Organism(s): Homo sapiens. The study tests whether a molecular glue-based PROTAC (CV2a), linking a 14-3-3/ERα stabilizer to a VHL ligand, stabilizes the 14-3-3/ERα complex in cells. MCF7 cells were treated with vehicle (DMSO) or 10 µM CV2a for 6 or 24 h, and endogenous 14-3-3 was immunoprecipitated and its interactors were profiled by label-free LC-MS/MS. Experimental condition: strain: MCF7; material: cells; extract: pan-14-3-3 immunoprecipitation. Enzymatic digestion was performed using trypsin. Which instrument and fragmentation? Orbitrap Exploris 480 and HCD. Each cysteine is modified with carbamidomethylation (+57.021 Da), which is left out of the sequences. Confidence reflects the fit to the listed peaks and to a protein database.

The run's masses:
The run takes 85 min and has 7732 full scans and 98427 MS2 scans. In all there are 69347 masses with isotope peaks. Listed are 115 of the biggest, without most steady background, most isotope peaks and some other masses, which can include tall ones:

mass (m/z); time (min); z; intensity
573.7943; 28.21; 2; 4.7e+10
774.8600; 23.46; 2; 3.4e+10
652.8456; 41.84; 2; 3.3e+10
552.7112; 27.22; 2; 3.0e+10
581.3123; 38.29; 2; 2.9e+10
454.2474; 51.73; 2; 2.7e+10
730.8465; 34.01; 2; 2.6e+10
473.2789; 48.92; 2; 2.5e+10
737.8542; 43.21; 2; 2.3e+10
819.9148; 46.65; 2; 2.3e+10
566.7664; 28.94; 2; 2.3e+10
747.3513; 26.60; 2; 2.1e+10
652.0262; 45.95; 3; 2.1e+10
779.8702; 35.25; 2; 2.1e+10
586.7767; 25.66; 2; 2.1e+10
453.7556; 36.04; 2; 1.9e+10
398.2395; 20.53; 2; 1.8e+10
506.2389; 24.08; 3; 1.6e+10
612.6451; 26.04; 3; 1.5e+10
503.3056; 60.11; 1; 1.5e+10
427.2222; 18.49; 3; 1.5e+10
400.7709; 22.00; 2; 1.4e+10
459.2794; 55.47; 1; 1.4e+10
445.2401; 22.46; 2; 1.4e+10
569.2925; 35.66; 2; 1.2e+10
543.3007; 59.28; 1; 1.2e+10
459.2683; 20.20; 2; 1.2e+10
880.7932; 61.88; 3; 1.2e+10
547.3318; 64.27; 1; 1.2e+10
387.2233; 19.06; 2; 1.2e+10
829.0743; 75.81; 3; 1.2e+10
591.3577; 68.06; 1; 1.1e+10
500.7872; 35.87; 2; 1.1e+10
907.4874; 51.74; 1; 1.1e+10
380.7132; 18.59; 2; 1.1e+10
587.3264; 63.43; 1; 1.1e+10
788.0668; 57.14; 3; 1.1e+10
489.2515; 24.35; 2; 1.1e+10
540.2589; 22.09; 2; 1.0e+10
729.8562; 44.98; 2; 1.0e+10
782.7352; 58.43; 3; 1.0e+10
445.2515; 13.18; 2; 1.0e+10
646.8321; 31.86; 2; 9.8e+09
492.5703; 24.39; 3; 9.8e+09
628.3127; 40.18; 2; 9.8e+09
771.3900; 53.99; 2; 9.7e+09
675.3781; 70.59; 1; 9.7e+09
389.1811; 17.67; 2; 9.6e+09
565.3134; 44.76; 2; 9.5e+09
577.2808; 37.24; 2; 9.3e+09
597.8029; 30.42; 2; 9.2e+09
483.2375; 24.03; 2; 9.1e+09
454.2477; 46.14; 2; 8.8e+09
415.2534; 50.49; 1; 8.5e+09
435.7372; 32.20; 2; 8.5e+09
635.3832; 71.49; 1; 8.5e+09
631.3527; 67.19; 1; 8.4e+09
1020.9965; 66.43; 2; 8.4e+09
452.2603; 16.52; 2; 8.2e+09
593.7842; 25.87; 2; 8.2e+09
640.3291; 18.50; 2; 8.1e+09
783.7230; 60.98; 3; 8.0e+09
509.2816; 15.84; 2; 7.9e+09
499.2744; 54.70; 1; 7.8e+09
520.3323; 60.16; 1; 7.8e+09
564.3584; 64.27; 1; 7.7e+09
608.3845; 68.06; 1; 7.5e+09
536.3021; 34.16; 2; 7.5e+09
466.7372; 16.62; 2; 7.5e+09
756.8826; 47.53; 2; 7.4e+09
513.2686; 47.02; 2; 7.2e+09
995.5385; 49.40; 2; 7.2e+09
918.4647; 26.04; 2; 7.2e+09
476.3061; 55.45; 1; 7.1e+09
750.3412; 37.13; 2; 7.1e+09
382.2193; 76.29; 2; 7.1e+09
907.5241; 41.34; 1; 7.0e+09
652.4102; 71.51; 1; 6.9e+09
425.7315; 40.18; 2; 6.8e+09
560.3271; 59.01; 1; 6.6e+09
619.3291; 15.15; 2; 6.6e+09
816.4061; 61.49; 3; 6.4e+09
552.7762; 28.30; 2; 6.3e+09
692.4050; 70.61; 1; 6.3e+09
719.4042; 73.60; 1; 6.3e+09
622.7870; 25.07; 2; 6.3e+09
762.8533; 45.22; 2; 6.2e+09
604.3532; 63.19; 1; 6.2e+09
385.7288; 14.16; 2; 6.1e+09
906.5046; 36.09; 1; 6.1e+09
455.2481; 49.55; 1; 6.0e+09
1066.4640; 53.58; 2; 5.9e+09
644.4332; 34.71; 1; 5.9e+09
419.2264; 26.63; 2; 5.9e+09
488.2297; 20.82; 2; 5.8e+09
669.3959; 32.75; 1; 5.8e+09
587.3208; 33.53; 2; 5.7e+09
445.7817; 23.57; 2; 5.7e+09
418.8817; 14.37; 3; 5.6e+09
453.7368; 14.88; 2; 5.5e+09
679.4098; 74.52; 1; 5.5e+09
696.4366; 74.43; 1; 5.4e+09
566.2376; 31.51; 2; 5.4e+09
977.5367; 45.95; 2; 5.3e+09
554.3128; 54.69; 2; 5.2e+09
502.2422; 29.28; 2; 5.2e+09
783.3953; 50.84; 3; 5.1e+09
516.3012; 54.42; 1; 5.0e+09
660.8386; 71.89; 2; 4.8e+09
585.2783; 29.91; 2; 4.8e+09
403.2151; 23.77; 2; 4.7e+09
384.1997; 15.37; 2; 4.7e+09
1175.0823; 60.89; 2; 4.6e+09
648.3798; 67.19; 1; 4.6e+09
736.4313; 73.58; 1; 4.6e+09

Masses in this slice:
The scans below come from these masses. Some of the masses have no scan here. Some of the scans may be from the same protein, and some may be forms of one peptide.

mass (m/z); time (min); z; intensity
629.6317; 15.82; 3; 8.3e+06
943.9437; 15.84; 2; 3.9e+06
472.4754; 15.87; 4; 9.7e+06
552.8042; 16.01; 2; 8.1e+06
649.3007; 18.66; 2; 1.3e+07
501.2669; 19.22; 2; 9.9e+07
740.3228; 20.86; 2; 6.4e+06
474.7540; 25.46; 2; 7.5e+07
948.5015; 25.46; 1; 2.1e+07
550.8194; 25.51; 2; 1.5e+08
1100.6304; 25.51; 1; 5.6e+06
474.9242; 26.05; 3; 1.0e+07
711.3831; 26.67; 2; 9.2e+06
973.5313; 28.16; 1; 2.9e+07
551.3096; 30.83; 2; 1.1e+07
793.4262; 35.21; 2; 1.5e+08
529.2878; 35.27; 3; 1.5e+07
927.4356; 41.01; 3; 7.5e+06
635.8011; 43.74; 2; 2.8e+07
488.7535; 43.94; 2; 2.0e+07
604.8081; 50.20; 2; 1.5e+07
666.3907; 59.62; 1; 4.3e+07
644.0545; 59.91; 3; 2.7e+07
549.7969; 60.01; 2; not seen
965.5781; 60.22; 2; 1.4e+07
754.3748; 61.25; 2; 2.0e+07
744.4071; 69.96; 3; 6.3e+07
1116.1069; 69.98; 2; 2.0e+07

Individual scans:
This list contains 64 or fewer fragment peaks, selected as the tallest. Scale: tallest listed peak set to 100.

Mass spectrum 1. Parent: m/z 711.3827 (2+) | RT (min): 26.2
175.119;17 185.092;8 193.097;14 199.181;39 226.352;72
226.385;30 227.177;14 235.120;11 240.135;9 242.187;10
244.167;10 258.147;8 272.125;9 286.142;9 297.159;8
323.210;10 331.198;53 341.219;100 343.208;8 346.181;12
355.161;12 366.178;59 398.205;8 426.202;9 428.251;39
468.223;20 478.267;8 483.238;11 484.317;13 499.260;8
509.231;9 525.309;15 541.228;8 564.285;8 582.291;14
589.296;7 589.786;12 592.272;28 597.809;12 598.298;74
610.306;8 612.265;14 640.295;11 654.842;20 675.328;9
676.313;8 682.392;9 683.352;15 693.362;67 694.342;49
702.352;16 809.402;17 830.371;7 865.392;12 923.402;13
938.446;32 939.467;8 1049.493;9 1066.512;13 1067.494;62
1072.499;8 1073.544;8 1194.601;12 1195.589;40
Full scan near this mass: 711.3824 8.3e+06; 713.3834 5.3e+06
Fragment ions:
mz,ion
331.198,y(3)
478.267,y(4)
809.402,y(7)
938.446,y(8)
1067.494,y(9)
1195.589,y(10)
598.298,y(10)^2+
654.842,y(11)^2+
227.177,b(2)
484.317,b(4)
1049.493,y(9)-H2O
589.296,y(10)-H2O^2+
589.786,y(10)-NH3^2+
1073.544,b(9)-H2O
199.181,a(2)
Match: LLKEETETFPSK
Est. probability: 99%

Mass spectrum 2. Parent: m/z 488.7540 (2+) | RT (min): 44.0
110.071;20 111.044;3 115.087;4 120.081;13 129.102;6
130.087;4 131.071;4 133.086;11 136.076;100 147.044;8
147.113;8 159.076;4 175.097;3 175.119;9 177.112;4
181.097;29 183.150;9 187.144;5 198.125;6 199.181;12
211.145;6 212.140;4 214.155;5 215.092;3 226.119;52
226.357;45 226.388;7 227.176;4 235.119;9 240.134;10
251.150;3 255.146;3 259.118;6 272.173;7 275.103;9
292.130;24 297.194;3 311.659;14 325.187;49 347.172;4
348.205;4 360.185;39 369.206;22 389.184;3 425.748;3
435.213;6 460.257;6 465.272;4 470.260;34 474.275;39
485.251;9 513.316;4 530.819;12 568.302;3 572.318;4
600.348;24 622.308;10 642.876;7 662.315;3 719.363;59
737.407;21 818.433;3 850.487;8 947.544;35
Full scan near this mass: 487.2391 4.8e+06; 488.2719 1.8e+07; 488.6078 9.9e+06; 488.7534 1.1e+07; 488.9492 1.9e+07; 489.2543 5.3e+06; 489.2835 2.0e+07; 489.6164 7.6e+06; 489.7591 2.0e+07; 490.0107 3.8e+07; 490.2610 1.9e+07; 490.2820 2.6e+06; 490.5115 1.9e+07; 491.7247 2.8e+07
Fragment ions:
mz,ion
175.119,y(1)
485.251,y(3)
622.308,y(4)
311.659,y(4)^2+
719.363,y(5)
360.185,y(5)^2+
818.433,y(6)
159.076,b(2)
240.134,b(3)-H2O
110.071,imm H
120.081,imm F
136.076,imm Y
Match: GTVPHFYR
Est. probability: 98%

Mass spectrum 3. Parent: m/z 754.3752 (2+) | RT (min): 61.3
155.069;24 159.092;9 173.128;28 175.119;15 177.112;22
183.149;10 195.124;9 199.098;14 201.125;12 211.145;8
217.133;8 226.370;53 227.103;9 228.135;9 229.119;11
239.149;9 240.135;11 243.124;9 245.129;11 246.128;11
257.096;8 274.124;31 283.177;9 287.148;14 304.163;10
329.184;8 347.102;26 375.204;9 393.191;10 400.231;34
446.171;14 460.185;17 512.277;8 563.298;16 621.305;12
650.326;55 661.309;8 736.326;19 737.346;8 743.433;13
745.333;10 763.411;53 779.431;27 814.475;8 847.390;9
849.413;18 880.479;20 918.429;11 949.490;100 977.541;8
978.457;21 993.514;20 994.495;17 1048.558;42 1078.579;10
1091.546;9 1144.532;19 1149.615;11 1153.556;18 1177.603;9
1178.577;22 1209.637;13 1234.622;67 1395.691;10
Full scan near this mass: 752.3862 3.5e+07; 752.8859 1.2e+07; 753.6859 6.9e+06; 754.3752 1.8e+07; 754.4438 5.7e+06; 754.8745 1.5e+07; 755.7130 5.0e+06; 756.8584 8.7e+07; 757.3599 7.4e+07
Fragment ions:
mz,ion
175.119,y(1)
400.231,y(4)
563.298,y(5)
650.326,y(6)
763.411,y(7)
949.490,y(8)
1048.558,y(9)
1177.603,y(10)
1234.622,y(11)
274.124,b(2)
460.185,b(4)
745.333,b(6)
246.128,a(2)
173.128,LS-CO internal
201.125,LS internal
229.119,EV internal
347.102,CGE internal
446.171,CGEV internal
159.092,imm W
Match: LCGEVWLSYPAGR
Est. probability: 99%

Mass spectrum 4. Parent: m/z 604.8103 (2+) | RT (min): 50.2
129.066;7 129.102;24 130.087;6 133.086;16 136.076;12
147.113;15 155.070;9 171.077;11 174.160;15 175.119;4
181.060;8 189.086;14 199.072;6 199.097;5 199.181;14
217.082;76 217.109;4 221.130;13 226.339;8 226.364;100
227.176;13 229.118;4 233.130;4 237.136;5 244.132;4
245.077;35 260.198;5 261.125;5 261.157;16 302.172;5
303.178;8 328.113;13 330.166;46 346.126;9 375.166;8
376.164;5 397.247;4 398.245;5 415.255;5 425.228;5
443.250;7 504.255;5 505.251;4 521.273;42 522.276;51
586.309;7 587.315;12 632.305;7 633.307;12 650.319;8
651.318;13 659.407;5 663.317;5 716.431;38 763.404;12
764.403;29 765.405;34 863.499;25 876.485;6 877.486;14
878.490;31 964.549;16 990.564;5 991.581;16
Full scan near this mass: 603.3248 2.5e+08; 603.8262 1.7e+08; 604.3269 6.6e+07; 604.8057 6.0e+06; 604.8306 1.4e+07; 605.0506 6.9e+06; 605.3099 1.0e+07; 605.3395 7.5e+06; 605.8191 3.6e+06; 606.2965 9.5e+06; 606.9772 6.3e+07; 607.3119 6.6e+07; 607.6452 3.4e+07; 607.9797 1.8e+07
Fragment ions:
mz,ion
147.113,y(1)
260.198,y(2)
659.407,y(6)
716.431,y(7)
863.499,y(8)
964.549,y(9)
245.077,b(2)
346.126,b(3)
129.102,y(1)-H2O
130.087,y(1)-NH3
328.113,b(3)-H2O
217.082,a(2)
Match: DETFGNTALLK
Est. probability: 99%
Further peaks fit a co-eluting peptide: TDLLLEPYNK/2 at m/z 603.32, with y(2) 261.157, b(3) 330.166, b(4) 443.250, y(4) 521.273, y(5) 650.319, y(6) 763.404, y(7) 876.485

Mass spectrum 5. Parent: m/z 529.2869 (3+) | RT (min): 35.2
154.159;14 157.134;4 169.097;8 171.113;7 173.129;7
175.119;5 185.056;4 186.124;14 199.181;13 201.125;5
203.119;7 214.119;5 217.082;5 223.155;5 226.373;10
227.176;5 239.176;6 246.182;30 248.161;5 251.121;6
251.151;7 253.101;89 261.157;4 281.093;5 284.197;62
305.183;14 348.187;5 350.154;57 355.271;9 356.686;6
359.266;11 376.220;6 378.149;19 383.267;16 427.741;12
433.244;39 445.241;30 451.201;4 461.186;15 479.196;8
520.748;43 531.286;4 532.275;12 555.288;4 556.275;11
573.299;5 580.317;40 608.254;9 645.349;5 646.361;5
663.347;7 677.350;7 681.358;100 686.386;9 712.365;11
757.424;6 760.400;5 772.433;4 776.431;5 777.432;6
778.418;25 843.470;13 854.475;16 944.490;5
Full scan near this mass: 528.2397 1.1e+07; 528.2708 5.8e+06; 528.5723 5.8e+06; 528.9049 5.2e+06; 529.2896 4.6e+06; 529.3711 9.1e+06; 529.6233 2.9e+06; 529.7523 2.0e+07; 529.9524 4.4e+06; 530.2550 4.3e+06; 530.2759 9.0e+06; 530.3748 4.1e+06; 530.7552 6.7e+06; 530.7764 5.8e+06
Fragment ions:
mz,ion
261.157,y(3)
348.187,y(4)
445.241,y(5)
573.299,y(6)
686.386,y(7)
757.424,y(8)
854.475,y(9)
427.741,y(9)^2+
227.176,b(2)
186.124,y(2)-H2O
214.119,y(5)-H2O^2+
555.288,y(6)-H2O
556.275,y(6)-NH3
199.181,a(2)
Match: LLSETSTPAIQPSGGK
Est. probability: 90%

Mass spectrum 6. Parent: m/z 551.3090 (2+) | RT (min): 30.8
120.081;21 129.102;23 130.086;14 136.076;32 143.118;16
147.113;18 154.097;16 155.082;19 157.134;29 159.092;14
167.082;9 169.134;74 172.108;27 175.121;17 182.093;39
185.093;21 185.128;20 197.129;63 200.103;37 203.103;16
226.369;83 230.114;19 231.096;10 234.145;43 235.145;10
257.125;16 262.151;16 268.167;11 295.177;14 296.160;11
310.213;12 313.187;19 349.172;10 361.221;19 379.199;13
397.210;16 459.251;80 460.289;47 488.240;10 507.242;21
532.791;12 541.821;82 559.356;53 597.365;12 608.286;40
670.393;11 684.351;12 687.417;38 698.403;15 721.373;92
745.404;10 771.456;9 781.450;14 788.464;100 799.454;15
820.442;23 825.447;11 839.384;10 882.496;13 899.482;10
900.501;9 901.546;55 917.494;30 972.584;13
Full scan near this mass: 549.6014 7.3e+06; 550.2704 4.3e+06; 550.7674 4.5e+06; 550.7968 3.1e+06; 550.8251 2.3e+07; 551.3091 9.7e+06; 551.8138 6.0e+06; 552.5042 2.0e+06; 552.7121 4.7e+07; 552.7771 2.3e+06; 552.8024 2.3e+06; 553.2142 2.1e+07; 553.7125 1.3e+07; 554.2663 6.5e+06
Fragment ions:
mz,ion
147.113,y(1)
234.145,y(2)
349.172,y(3)
507.242,y(5)
608.286,y(6)
721.373,y(7)
820.442,y(8)
917.494,y(9)
459.251,y(9)^2+
185.128,b(2)
129.102,y(1)-H2O
130.086,y(1)-NH3
899.482,y(9)-H2O
157.134,a(2)
268.167,APV internal
310.213,PVI internal
Match: LAPVITGTN(+0.98)SK
Est. probability: 99%

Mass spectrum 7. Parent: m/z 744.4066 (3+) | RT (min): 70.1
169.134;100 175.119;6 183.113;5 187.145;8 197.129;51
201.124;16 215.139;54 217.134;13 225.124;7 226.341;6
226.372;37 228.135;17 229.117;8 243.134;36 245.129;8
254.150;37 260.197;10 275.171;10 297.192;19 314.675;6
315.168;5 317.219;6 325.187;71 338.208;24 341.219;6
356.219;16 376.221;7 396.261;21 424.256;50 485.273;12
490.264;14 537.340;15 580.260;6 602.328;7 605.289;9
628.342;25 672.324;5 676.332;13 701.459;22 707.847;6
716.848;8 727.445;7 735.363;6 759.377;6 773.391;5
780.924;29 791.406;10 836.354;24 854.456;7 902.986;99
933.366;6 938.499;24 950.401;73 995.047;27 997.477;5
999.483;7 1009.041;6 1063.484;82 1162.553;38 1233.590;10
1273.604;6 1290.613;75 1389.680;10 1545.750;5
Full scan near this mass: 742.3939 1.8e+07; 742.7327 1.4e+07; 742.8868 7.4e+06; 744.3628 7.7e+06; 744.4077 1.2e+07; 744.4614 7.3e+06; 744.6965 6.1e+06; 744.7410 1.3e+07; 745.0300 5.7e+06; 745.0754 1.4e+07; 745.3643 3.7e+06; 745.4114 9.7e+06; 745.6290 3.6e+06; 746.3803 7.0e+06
Fragment ions:
mz,ion
260.197,y(2)
187.145,y(3)^2+
780.924,y(14)^2+
854.456,y(15)^2+
902.986,y(16)^2+
938.499,y(17)^2+
995.047,y(18)^2+
243.134,b(2)
356.219,b(3)
225.124,b(2)-H2O
338.208,b(3)-H2O
215.139,a(2)
Match: EILAPFPVRDETFGNTALLK
Est. probability: 90%

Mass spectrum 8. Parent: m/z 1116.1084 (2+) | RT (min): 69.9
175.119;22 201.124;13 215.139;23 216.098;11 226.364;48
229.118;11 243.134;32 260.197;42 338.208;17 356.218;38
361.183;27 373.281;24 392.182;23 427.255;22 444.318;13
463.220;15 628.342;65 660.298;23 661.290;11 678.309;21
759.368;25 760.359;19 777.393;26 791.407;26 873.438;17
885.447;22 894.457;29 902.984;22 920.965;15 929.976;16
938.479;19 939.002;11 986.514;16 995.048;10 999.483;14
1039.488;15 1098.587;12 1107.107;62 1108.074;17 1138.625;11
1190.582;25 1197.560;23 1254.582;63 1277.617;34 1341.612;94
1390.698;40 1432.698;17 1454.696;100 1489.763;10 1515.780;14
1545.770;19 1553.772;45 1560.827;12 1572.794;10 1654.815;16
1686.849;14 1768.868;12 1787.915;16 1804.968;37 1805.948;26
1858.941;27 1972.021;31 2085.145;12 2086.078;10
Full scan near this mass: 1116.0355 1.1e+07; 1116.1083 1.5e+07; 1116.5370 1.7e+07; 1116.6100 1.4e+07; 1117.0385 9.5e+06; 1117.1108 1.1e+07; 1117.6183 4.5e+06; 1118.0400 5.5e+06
Same neutral mass as scan 7, in a different charge state and at about the same time. Recurring here: scan 7's b(2), b(3), y(2), y(16)^2+ and y(18)^2+.
Fragment ions:
mz,ion
260.197,y(2)
373.281,y(3)
444.318,y(4)
1560.827,y(14)
1804.968,y(16)
902.984,y(16)^2+
995.048,y(18)^2+
243.134,b(2)
356.218,b(3)
427.255,b(4)
1138.625,b(10)
1515.780,b(13)
1572.794,b(14)
1686.849,b(15)
1787.915,b(16)
894.457,b(16)^2+
1858.941,b(17)
929.976,b(17)^2+
1972.021,b(18)
986.514,b(18)^2+
2085.145,y(19)-NH3
338.208,b(3)-H2O
885.447,b(16)-H2O^2+
920.965,b(17)-H2O^2+
215.139,a(2)
1107.107,precursor-H2O^2+
Match: EILAPFPVRDETFGNTALLK
Est. probability: 99%
Further peaks fit a co-eluting peptide: DLYANTVLSGGTTM(+15.99)YPGIADR/2 at m/z 1116.03, with y(1) 175.119, b(2) 229.118, y(3) 361.183, b(3) 392.182, b(4) 463.220, y(6) 628.342, b(6) 678.309, y(7) 791.407, y(9) 1039.488, y(11) 1197.560, y(12) 1254.582, y(13) 1341.612, y(14) 1454.696, y(15) 1553.772, y(16) 1654.815

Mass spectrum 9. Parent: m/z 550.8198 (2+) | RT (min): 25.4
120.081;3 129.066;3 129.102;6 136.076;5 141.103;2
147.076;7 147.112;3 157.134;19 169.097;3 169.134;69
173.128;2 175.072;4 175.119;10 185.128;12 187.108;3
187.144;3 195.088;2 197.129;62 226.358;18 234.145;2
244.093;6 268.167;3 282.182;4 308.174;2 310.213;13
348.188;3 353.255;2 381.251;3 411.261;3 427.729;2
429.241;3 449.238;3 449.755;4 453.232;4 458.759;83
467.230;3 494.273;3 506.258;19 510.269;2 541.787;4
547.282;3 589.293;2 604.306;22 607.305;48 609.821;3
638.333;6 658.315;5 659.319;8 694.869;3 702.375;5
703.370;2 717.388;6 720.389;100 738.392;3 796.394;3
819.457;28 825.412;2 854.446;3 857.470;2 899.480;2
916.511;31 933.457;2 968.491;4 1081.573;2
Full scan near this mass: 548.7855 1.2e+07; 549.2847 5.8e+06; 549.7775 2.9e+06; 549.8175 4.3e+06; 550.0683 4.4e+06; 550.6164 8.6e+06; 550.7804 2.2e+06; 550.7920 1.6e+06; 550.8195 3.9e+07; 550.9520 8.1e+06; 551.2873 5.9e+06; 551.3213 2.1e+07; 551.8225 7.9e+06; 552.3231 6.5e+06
Relative to scan 6, this peptide measures about 0.98 Da lighter. Recurring here: scan 6's b(2), y(1) and y(2). Moved by the same mass: that scan's y(3) to 348.188, y(5) to 506.258, y(6) to 607.305, y(7) to 720.389, y(8) to 819.457.
Fragment ions:
mz,ion
147.112,y(1)
234.145,y(2)
348.188,y(3)
449.238,y(4)
506.258,y(5)
607.305,y(6)
720.389,y(7)
819.457,y(8)
916.511,y(9)
458.759,y(9)^2+
494.273,y(10)^2+
185.128,b(2)
282.182,b(3)
381.251,b(4)
129.102,y(1)-H2O
589.293,y(6)-H2O
702.375,y(7)-H2O
899.480,y(9)-NH3
449.755,y(9)-H2O^2+
157.134,a(2)
353.255,a(4)
141.103,AP-CO internal
169.097,AP internal
169.134,PV-CO internal
197.129,PV internal
268.167,APV internal
310.213,PVI internal
411.261,PVIT internal
Match: LAPVITGTNSK
Est. probability: 99%

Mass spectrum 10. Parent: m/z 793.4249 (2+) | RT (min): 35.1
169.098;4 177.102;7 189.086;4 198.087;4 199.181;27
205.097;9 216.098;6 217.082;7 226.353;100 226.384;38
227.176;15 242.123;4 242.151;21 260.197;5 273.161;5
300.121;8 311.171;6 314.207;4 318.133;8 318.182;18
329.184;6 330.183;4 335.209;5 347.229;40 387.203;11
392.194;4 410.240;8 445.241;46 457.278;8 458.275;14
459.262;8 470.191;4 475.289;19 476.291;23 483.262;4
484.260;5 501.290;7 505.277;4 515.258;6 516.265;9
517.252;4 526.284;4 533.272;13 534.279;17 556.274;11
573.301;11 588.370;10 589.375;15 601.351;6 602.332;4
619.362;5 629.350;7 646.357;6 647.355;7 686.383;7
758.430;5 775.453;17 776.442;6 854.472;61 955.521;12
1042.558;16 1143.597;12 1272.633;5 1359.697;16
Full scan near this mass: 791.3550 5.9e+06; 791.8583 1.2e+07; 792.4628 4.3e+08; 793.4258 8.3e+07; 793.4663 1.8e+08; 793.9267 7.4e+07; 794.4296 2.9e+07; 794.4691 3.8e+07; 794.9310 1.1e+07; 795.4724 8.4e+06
Same neutral mass as scan 5, in a different charge state and at about the same time. Shared peaks include that scan's b(2), y(5), y(6), y(7) and y(9).
Fragment ions:
mz,ion
445.241,y(5)
573.301,y(6)
686.383,y(7)
854.472,y(9)
955.521,y(10)
1042.558,y(11)
1143.597,y(12)
1272.633,y(13)
227.176,b(2)
314.207,b(3)
330.183,y(4)-H2O
556.274,y(6)-NH3
526.284,b(5)-H2O
199.181,a(2)
410.240,PAIQ internal
Match: LLSETSTPAIQPSGGK
Est. probability: 99%

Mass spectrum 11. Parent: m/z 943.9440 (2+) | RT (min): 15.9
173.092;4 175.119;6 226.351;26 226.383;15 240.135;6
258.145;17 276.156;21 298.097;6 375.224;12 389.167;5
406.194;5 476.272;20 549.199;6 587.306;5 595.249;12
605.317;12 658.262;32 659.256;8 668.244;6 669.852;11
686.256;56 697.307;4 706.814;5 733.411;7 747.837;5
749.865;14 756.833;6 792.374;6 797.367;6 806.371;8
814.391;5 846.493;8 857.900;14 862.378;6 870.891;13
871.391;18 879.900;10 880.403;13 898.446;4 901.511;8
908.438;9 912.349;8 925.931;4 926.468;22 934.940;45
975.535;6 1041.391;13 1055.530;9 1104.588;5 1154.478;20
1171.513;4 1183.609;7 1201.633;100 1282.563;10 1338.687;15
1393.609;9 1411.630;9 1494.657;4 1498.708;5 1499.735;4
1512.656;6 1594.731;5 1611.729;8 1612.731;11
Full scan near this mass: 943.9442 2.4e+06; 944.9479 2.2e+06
Fragment ions:
mz,ion
276.156,y(2)
375.224,y(3)
476.272,y(4)
605.317,y(5)
733.411,y(6)
846.493,y(7)
975.535,y(8)
1104.588,y(9)
1201.633,y(10)
1338.687,y(11)
669.852,y(11)^2+
1498.708,y(12)
749.865,y(12)^2+
814.391,y(13)^2+
857.900,y(14)^2+
908.438,y(15)^2+
173.092,b(2)
389.167,b(4)
549.199,b(5)
686.256,b(6)
912.349,b(8)
1041.391,b(9)
1154.478,b(10)
1282.563,b(11)
1411.630,b(12)
1512.656,b(13)
756.833,b(13)^2+
1611.729,b(14)
806.371,b(14)^2+
870.891,b(15)^2+
258.145,y(2)-H2O
587.306,y(5)-H2O
1183.609,y(10)-H2O
668.244,b(6)-H2O
1393.609,b(12)-H2O
697.307,b(12)-H2O^2+
1494.657,b(13)-H2O
747.837,b(13)-H2O^2+
1594.731,b(14)-NH3
797.367,b(14)-H2O^2+
862.378,b(15)-NH3^2+
658.262,a(6)
934.940,precursor-H2O^2+
298.097,CH internal
871.391,b(15)^2+ iso1
1612.731,b(14) iso1
Match: ATSECHPEELKETVEK
Est. probability: 99%

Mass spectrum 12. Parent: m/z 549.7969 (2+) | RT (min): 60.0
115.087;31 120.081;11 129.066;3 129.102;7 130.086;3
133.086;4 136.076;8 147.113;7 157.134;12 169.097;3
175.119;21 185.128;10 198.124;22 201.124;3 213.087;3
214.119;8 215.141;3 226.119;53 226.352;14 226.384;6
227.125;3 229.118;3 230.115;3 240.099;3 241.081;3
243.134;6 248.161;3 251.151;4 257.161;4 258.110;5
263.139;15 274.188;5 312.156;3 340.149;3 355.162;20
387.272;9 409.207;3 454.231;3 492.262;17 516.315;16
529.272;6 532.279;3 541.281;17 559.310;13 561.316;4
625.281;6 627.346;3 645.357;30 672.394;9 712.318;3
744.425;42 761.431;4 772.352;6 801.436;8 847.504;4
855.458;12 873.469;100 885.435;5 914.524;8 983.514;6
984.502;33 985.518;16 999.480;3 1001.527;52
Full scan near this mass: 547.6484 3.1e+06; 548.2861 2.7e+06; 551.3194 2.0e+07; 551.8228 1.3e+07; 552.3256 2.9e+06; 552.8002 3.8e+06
Fragment ions:
mz,ion
175.119,y(1)
274.188,y(2)
387.272,y(3)
516.315,y(4)
645.357,y(5)
744.425,y(6)
873.469,y(7)
1001.527,y(8)
226.119,b(2)
355.162,b(3)
454.231,b(4)
712.318,b(6)
257.161,y(2)-NH3
627.346,y(5)-H2O
855.458,y(7)-H2O
983.514,y(8)-H2O
984.502,y(8)-NH3
492.262,y(8)-H2O^2+
198.124,a(2)
541.281,precursor-NH3^2+
201.124,EV-CO internal
215.141,EI-CO internal
229.118,EV internal
230.115,QE-CO internal
240.099,QE-H2O internal
243.134,EI internal
258.110,QE internal
Match: PQEVEEIVR
Est. probability: 99%

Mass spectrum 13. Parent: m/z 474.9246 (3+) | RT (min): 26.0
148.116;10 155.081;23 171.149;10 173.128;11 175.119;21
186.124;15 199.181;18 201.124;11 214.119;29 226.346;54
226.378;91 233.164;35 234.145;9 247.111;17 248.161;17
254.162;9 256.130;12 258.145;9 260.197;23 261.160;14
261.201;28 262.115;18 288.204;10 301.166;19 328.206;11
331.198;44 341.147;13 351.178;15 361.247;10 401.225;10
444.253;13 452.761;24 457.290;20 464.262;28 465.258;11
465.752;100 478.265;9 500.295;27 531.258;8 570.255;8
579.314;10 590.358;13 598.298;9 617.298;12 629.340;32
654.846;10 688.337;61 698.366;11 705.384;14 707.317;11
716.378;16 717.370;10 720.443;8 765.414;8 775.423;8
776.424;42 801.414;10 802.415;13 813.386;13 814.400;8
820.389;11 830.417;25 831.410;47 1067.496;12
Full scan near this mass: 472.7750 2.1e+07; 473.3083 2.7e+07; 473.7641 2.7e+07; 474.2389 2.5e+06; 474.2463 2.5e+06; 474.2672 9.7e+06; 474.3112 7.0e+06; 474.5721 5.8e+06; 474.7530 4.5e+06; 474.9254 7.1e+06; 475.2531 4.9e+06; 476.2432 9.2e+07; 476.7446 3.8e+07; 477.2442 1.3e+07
Fragment ions:
mz,ion
234.145,y(2)
331.198,y(3)
478.265,y(4)
579.314,y(5)
1067.496,y(9)
598.298,y(10)^2+
654.846,y(11)^2+
199.181,a(2)
Match: LLKEETETFPSK at M+1
Est. probability: 90%

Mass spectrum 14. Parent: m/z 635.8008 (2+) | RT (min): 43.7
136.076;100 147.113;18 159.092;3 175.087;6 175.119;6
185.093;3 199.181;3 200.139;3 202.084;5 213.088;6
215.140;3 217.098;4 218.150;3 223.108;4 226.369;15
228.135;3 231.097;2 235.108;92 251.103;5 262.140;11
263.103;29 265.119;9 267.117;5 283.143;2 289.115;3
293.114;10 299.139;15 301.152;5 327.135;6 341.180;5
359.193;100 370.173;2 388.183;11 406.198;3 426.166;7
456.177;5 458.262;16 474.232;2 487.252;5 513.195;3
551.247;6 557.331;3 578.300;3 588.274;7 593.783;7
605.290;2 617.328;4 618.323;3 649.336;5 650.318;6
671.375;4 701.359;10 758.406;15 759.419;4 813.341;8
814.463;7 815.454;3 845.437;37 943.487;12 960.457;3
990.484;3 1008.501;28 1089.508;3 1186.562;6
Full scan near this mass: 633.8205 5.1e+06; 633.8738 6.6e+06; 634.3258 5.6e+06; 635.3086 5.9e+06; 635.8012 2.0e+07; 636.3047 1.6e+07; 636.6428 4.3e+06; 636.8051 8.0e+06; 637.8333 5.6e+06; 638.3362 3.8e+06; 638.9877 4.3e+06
Fragment ions:
mz,ion
147.113,y(1)
262.140,y(2)
359.193,y(3)
458.262,y(4)
557.331,y(5)
671.375,y(6)
758.406,y(7)
845.437,y(8)
1008.501,y(9)
263.103,b(2)
426.166,b(3)
513.195,b(4)
813.341,b(7)
341.180,y(3)-H2O
990.484,y(9)-H2O
235.108,a(2)
185.093,PD-CO internal
202.084,SN internal
213.088,PD internal
223.108,YS-CO internal
251.103,YS internal
289.115,SSN internal
301.152,SNV internal
388.183,SSNV internal
136.076,imm Y
Match: DFYSSNVVPDK
Est. probability: 99%

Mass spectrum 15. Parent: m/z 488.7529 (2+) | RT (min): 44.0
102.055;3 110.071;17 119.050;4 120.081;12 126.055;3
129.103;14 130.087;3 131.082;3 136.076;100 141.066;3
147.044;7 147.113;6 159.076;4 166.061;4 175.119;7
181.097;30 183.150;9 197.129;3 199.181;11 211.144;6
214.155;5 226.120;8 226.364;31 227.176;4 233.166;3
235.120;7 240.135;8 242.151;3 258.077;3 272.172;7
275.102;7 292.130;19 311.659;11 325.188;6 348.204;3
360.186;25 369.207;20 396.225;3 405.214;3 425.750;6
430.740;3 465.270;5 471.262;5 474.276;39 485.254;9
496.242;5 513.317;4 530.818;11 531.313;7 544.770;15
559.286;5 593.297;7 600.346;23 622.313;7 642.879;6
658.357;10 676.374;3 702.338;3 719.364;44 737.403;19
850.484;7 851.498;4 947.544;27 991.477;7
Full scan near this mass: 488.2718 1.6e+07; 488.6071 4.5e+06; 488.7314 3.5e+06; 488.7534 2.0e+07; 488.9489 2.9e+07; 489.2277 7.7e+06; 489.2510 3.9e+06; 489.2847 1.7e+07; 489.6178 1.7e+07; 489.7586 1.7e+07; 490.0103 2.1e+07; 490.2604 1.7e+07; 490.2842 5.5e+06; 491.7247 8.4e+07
The same precursor as scan 2 and at about the same time. Shared peaks include that scan's b(2), y(1), y(3), y(4), y(4)^2+, y(5) and y(5)^2+.
Fragment ions:
mz,ion
175.119,y(1)
485.254,y(3)
622.313,y(4)
311.659,y(4)^2+
719.364,y(5)
360.186,y(5)^2+
159.076,b(2)
702.338,y(5)-NH3
141.066,b(2)-H2O
240.135,b(3)-H2O
131.082,a(2)
110.071,imm H
120.081,imm F
136.076,imm Y
Match: GTVPHFYR
Est. probability: 98%

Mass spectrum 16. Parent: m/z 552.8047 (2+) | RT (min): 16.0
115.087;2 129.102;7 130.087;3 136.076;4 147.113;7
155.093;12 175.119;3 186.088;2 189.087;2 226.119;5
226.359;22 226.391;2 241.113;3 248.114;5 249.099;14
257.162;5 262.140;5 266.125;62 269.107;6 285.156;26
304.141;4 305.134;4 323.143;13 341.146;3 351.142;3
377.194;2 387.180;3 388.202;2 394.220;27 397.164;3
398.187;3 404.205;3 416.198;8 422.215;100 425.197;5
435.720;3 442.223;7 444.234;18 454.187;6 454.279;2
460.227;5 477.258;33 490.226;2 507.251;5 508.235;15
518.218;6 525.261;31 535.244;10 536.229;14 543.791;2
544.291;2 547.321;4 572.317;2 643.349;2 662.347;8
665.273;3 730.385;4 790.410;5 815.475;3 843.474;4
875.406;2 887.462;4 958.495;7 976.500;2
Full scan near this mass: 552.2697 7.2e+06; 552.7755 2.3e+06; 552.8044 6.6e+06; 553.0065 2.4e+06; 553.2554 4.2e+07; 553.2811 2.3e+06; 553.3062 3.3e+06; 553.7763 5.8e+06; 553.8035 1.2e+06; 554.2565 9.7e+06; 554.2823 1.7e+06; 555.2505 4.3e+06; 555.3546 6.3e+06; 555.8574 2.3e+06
Fragment ions:
mz,ion
147.113,y(1)
262.140,y(2)
572.317,b(5)
643.349,b(6)
730.385,b(7)
843.474,b(8)
958.495,b(9)
129.102,y(1)-H2O
130.087,y(1)-NH3
815.475,a(8)
544.291,precursor-NH3^2+
Match: RNSLTASLDK
Est. probability: 90%
Further peaks fit a co-eluting peptide: ESPQDSAITR/2 at m/z 552.27, with y(1) 175.119, y(5) 547.321, y(6) 662.347, y(7) 790.410, y(8) 887.462

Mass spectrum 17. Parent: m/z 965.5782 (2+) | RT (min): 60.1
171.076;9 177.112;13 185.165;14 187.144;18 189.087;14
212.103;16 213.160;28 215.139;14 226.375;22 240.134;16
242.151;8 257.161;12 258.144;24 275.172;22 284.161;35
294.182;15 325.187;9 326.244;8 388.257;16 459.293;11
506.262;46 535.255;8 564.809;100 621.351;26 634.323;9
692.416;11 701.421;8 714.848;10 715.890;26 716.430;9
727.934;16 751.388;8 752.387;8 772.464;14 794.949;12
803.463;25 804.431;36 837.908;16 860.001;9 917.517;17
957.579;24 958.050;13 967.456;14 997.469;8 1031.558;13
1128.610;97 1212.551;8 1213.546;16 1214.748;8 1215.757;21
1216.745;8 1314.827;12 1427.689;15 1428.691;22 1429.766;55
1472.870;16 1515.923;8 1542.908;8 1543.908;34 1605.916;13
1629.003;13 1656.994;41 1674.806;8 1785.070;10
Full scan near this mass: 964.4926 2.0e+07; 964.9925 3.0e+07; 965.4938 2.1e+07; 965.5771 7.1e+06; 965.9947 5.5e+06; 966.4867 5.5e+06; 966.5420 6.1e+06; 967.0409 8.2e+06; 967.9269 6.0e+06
Fragment ions:
mz,ion
275.172,y(2)
388.257,y(3)
459.293,y(4)
716.430,y(7)
213.160,b(2)
326.244,b(3)
1542.908,b(15)
257.161,y(2)-H2O
258.144,y(2)-NH3
727.934,b(14)-NH3^2+
185.165,a(2)
Match: VILPPRPVLNDVSAALQK
Est. probability: 90%

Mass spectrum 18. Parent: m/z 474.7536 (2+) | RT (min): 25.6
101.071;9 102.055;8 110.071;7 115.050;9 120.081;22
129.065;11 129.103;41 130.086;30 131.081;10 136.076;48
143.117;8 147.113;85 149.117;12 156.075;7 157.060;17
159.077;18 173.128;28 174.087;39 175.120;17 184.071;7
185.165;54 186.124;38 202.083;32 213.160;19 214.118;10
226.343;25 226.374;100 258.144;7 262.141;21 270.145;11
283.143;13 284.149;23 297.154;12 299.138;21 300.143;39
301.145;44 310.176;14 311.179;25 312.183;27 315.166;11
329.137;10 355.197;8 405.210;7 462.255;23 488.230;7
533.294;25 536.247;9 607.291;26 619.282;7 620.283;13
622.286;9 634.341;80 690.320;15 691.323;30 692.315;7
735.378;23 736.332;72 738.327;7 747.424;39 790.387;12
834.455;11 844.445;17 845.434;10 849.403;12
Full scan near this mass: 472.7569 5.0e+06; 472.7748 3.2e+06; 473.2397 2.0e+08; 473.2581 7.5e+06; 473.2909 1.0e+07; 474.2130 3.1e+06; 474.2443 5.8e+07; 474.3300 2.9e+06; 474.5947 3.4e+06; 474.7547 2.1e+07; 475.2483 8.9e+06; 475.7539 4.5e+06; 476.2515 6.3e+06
Fragment ions:
mz,ion
147.113,y(1)
262.141,y(2)
462.255,y(4)
533.294,y(5)
634.341,y(6)
747.424,y(7)
834.455,y(8)
202.083,b(2)
315.166,b(3)
129.103,y(1)-H2O
130.086,y(1)-NH3
258.144,y(5)-H2O^2+
184.071,b(2)-H2O
297.154,b(3)-H2O
174.087,a(2)
Match: NSLTASLDK
Est. probability: 99%

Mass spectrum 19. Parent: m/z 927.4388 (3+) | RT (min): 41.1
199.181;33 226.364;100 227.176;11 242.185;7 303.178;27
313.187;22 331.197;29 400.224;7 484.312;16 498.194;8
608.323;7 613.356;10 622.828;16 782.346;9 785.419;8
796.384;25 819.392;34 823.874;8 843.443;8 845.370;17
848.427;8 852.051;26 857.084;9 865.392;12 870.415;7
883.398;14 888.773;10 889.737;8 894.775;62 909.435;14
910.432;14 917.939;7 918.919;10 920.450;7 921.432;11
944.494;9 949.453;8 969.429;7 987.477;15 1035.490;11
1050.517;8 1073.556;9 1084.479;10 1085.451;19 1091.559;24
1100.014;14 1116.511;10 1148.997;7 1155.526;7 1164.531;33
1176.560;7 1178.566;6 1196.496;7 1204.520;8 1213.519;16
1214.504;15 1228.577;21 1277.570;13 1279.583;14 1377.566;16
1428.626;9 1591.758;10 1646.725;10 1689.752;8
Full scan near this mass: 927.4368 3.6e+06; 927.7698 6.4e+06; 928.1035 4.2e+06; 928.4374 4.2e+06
Against scan 1, this peptide measures about 1358.54 Da heavier. Shared peaks include that scan's b(2), b(4) and y(3). Moved by the same mass, divided by the ion's charge: scan 1's y(10)^2+ to 1277.570 (y(22)^2+ here).
Fragment ions:
mz,ion
331.197,y(3)
498.194,y(4)
782.346,y(7)
883.398,y(8)
1085.451,y(10)
1214.504,y(11)
1377.566,y(12)
1689.752,y(15)
845.370,y(15)^2+
918.919,y(16)^2+
969.429,y(17)^2+
1084.479,y(19)^2+
1148.997,y(20)^2+
1213.519,y(21)^2+
1277.570,y(22)^2+
852.051,y(22)^3+
889.737,y(23)^3+
227.176,b(2)
484.312,b(4)
613.356,b(5)
843.443,b(7)
944.494,b(8)
1091.559,b(9)
848.427,b(14)^2+
949.453,b(16)^2+
313.187,y(3)-H2O
400.224,y(4)-H3PO4
785.419,y(8)-H3PO4
865.392,y(8)-H2O
987.477,y(10)-H3PO4
1116.511,y(11)-H3PO4
1196.496,y(11)-H2O
1279.583,y(12)-H3PO4
1591.758,y(15)-H3PO4
796.384,y(15)-H3PO4^2+
920.450,y(17)-H3PO4^2+
1035.490,y(19)-H3PO4^2+
1100.014,y(20)-H3PO4^2+
1164.531,y(21)-H3PO4^2+
1204.520,y(21)-H2O^2+
1228.577,y(22)-H3PO4^2+
1073.556,b(9)-H2O
1176.560,b(21)-H3PO4^2+
199.181,a(2)
894.775,precursor-H3PO4^3+
921.432,precursor-H2O^3+
242.185,LK internal
Match: LLKEETETFPSKYESDTGNLS(+79.97)PSK
Est. probability: 95%

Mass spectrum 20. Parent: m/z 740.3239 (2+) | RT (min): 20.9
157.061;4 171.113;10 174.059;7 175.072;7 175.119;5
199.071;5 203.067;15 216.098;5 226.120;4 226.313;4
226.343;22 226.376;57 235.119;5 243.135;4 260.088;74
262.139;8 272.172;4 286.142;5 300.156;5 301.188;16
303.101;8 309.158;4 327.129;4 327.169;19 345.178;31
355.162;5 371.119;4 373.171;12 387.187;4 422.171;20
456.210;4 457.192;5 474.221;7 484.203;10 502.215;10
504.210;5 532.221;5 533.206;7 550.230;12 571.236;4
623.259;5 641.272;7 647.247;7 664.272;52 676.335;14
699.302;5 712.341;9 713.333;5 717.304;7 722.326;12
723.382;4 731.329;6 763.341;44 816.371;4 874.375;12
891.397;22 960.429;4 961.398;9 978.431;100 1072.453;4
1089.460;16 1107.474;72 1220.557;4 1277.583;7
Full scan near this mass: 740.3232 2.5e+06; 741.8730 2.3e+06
Fragment ions:
mz,ion
262.139,y(2)
422.171,y(3)
550.230,y(4)
664.272,y(5)
763.341,y(6)
891.397,y(7)
978.431,y(8)
1107.474,y(9)
1220.557,y(10)
1277.583,y(11)
203.067,b(2)
260.088,b(3)
373.171,b(4)
502.215,b(5)
717.304,b(7)
816.371,b(8)
532.221,y(4)-H2O
533.206,y(4)-NH3
647.247,y(5)-NH3
874.375,y(7)-NH3
960.429,y(8)-H2O
961.398,y(8)-NH3
1089.460,y(9)-H2O
355.162,b(4)-H2O
484.203,b(5)-H2O
571.236,b(6)-H2O
699.302,b(7)-H2O
175.072,a(2)
345.178,a(4)
474.221,a(5)
171.113,GL internal
216.098,SQ internal
243.135,LE internal
286.142,N(+0.98)GL internal
300.156,GLE internal
387.187,GLES internal
Match: SN(+0.98)GLESQVNQCDK
Est. probability: 98%

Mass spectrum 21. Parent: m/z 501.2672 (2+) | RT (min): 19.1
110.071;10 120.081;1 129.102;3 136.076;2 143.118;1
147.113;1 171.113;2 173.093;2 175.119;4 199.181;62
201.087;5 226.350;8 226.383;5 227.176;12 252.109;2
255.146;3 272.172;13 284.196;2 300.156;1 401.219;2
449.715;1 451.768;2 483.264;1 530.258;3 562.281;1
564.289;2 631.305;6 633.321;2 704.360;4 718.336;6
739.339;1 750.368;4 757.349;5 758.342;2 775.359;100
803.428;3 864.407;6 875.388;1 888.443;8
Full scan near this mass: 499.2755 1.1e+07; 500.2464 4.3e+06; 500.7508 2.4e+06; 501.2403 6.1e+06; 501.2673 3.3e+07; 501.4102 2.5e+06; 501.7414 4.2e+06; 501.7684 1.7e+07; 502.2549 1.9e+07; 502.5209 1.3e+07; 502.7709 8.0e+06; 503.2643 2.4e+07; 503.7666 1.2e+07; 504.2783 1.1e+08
Fragment ions:
mz,ion
175.119,y(1)
272.172,y(2)
401.219,y(3)
530.258,y(4)
631.305,y(5)
718.336,y(6)
775.359,y(7)
888.443,y(8)
227.176,b(2)
284.196,b(3)
255.146,y(2)-NH3
757.349,y(7)-H2O
199.181,a(2)
143.118,IG-CO internal
171.113,IG internal
Match: LIGSTEEPR
Est. probability: 99%

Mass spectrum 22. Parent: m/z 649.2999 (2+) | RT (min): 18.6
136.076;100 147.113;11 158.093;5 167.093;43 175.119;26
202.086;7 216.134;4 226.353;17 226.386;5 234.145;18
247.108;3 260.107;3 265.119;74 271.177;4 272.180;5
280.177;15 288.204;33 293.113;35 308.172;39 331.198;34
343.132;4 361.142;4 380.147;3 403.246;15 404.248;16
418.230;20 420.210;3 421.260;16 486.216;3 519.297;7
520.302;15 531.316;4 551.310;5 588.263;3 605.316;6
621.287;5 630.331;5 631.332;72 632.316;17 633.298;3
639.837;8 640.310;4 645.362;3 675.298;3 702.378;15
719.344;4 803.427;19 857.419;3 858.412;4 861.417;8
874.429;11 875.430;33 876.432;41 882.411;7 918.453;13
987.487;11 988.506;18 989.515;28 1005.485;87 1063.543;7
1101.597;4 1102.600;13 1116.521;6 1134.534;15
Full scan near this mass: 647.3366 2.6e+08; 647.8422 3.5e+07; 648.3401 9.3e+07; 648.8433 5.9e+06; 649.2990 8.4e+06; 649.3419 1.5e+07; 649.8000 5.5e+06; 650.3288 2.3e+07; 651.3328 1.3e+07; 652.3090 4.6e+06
Fragment ions:
mz,ion
147.113,y(1)
234.145,y(2)
331.198,y(3)
418.230,y(4)
531.316,y(5)
645.362,y(6)
702.378,y(7)
803.427,y(8)
918.453,y(9)
1005.485,y(10)
1134.534,y(11)
293.113,b(2)
380.147,b(3)
216.134,y(2)-H2O
1116.521,y(11)-H2O
265.119,a(2)
136.076,imm Y
Match: YESDTGNLSPSK
Est. probability: 99%

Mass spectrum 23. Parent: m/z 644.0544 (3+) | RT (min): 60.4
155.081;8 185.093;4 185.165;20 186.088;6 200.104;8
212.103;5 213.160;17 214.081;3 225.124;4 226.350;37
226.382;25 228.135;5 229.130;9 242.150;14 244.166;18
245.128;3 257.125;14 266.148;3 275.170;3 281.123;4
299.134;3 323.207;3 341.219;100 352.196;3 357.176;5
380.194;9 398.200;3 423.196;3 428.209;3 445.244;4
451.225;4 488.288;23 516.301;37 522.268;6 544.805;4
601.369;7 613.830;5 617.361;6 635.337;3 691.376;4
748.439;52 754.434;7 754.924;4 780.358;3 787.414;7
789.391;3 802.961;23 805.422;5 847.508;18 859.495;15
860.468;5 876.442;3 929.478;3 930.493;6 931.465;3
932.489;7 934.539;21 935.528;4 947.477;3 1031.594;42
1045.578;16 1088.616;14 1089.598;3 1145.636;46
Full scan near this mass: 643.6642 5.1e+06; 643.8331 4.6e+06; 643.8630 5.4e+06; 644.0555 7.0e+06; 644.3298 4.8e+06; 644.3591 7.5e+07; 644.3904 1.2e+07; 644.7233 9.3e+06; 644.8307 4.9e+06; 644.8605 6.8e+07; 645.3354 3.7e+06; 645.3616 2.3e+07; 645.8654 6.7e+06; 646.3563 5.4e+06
Fragment ions:
mz,ion
275.170,y(2)
617.361,y(6)
754.434,y(14)^2+
802.961,y(15)^2+
859.495,y(16)^2+
213.160,b(2)
185.165,a(2)
Match: VILPPRPVLNDVSAALQK
Est. probability: 90%

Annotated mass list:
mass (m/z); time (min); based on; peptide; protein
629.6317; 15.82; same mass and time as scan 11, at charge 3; ATSECHPEELKETVEK; SYTL2 (or a close relative)
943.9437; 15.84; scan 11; ATSECHPEELKETVEK; SYTL2 (or a close relative)
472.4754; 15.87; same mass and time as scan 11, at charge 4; ATSECHPEELKETVEK; SYTL2 (or a close relative)
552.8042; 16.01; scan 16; RNSLTASLDK; SYTL2
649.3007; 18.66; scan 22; YESDTGNLSPSK; SYTL2 (or a close relative)
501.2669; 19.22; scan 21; LIGSTEEPR; SYTL2 (or a close relative)
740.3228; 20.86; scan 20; SN(+0.98)GLESQVNQCDK; SYTL2 (or a close relative)
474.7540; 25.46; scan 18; NSLTASLDK; SYTL2
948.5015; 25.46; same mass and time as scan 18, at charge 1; NSLTASLDK; SYTL2
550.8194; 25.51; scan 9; LAPVITGTNSK; SYTL2
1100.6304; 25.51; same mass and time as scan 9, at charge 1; LAPVITGTNSK; SYTL2
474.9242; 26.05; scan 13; LLKEETETFPSK at M+1; SYTL2 (or a close relative)
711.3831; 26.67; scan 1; LLKEETETFPSK; SYTL2 (or a close relative)
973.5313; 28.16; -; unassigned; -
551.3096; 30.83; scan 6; LAPVITGTN(+0.98)SK; SYTL2
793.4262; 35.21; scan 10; LLSETSTPAIQPSGGK; SYTL2
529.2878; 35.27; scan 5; LLSETSTPAIQPSGGK; SYTL2
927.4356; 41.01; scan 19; LLKEETETFPSKYESDTGNLS(+79.97)PSK; SYTL2 (or a close relative)
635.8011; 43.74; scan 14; DFYSSNVVPDK; SYTL2 (or a close relative)
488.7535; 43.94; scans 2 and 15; GTVPHFYR; SYTL2 (or a close relative)
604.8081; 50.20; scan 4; DETFGNTALLK; SYTL2
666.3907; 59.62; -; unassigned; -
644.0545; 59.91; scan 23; VILPPRPVLNDVSAALQK; SYTL2 (or a close relative)
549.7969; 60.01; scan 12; PQEVEEIVR; SYTL2 (or a close relative)
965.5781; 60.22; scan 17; VILPPRPVLNDVSAALQK; SYTL2 (or a close relative)
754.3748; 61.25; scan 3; LCGEVWLSYPAGR; SYTL2 (or a close relative)
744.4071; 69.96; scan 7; EILAPFPVRDETFGNTALLK; SYTL2
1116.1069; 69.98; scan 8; EILAPFPVRDETFGNTALLK; SYTL2

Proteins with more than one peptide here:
- Scans 1, 2, 3, 4, 5, 6, 7, 8, 9, 10, 11, 12, 13, 14, 15, 16, 17, 18, 19, 20, 21, 22 and 23: 17 peptides of Isoform 5 of Synaptotagmin-like protein 2 (SYTL2, Q9HCH5-7). These scans cover residues 172-187, 239-248, 265-275, 298-317, 392-422, 465-475, 509-517, 537-569, 571-586, 639-646 and 658-670 of its 1256 residues. 11 of the peptides could also come from a close relative.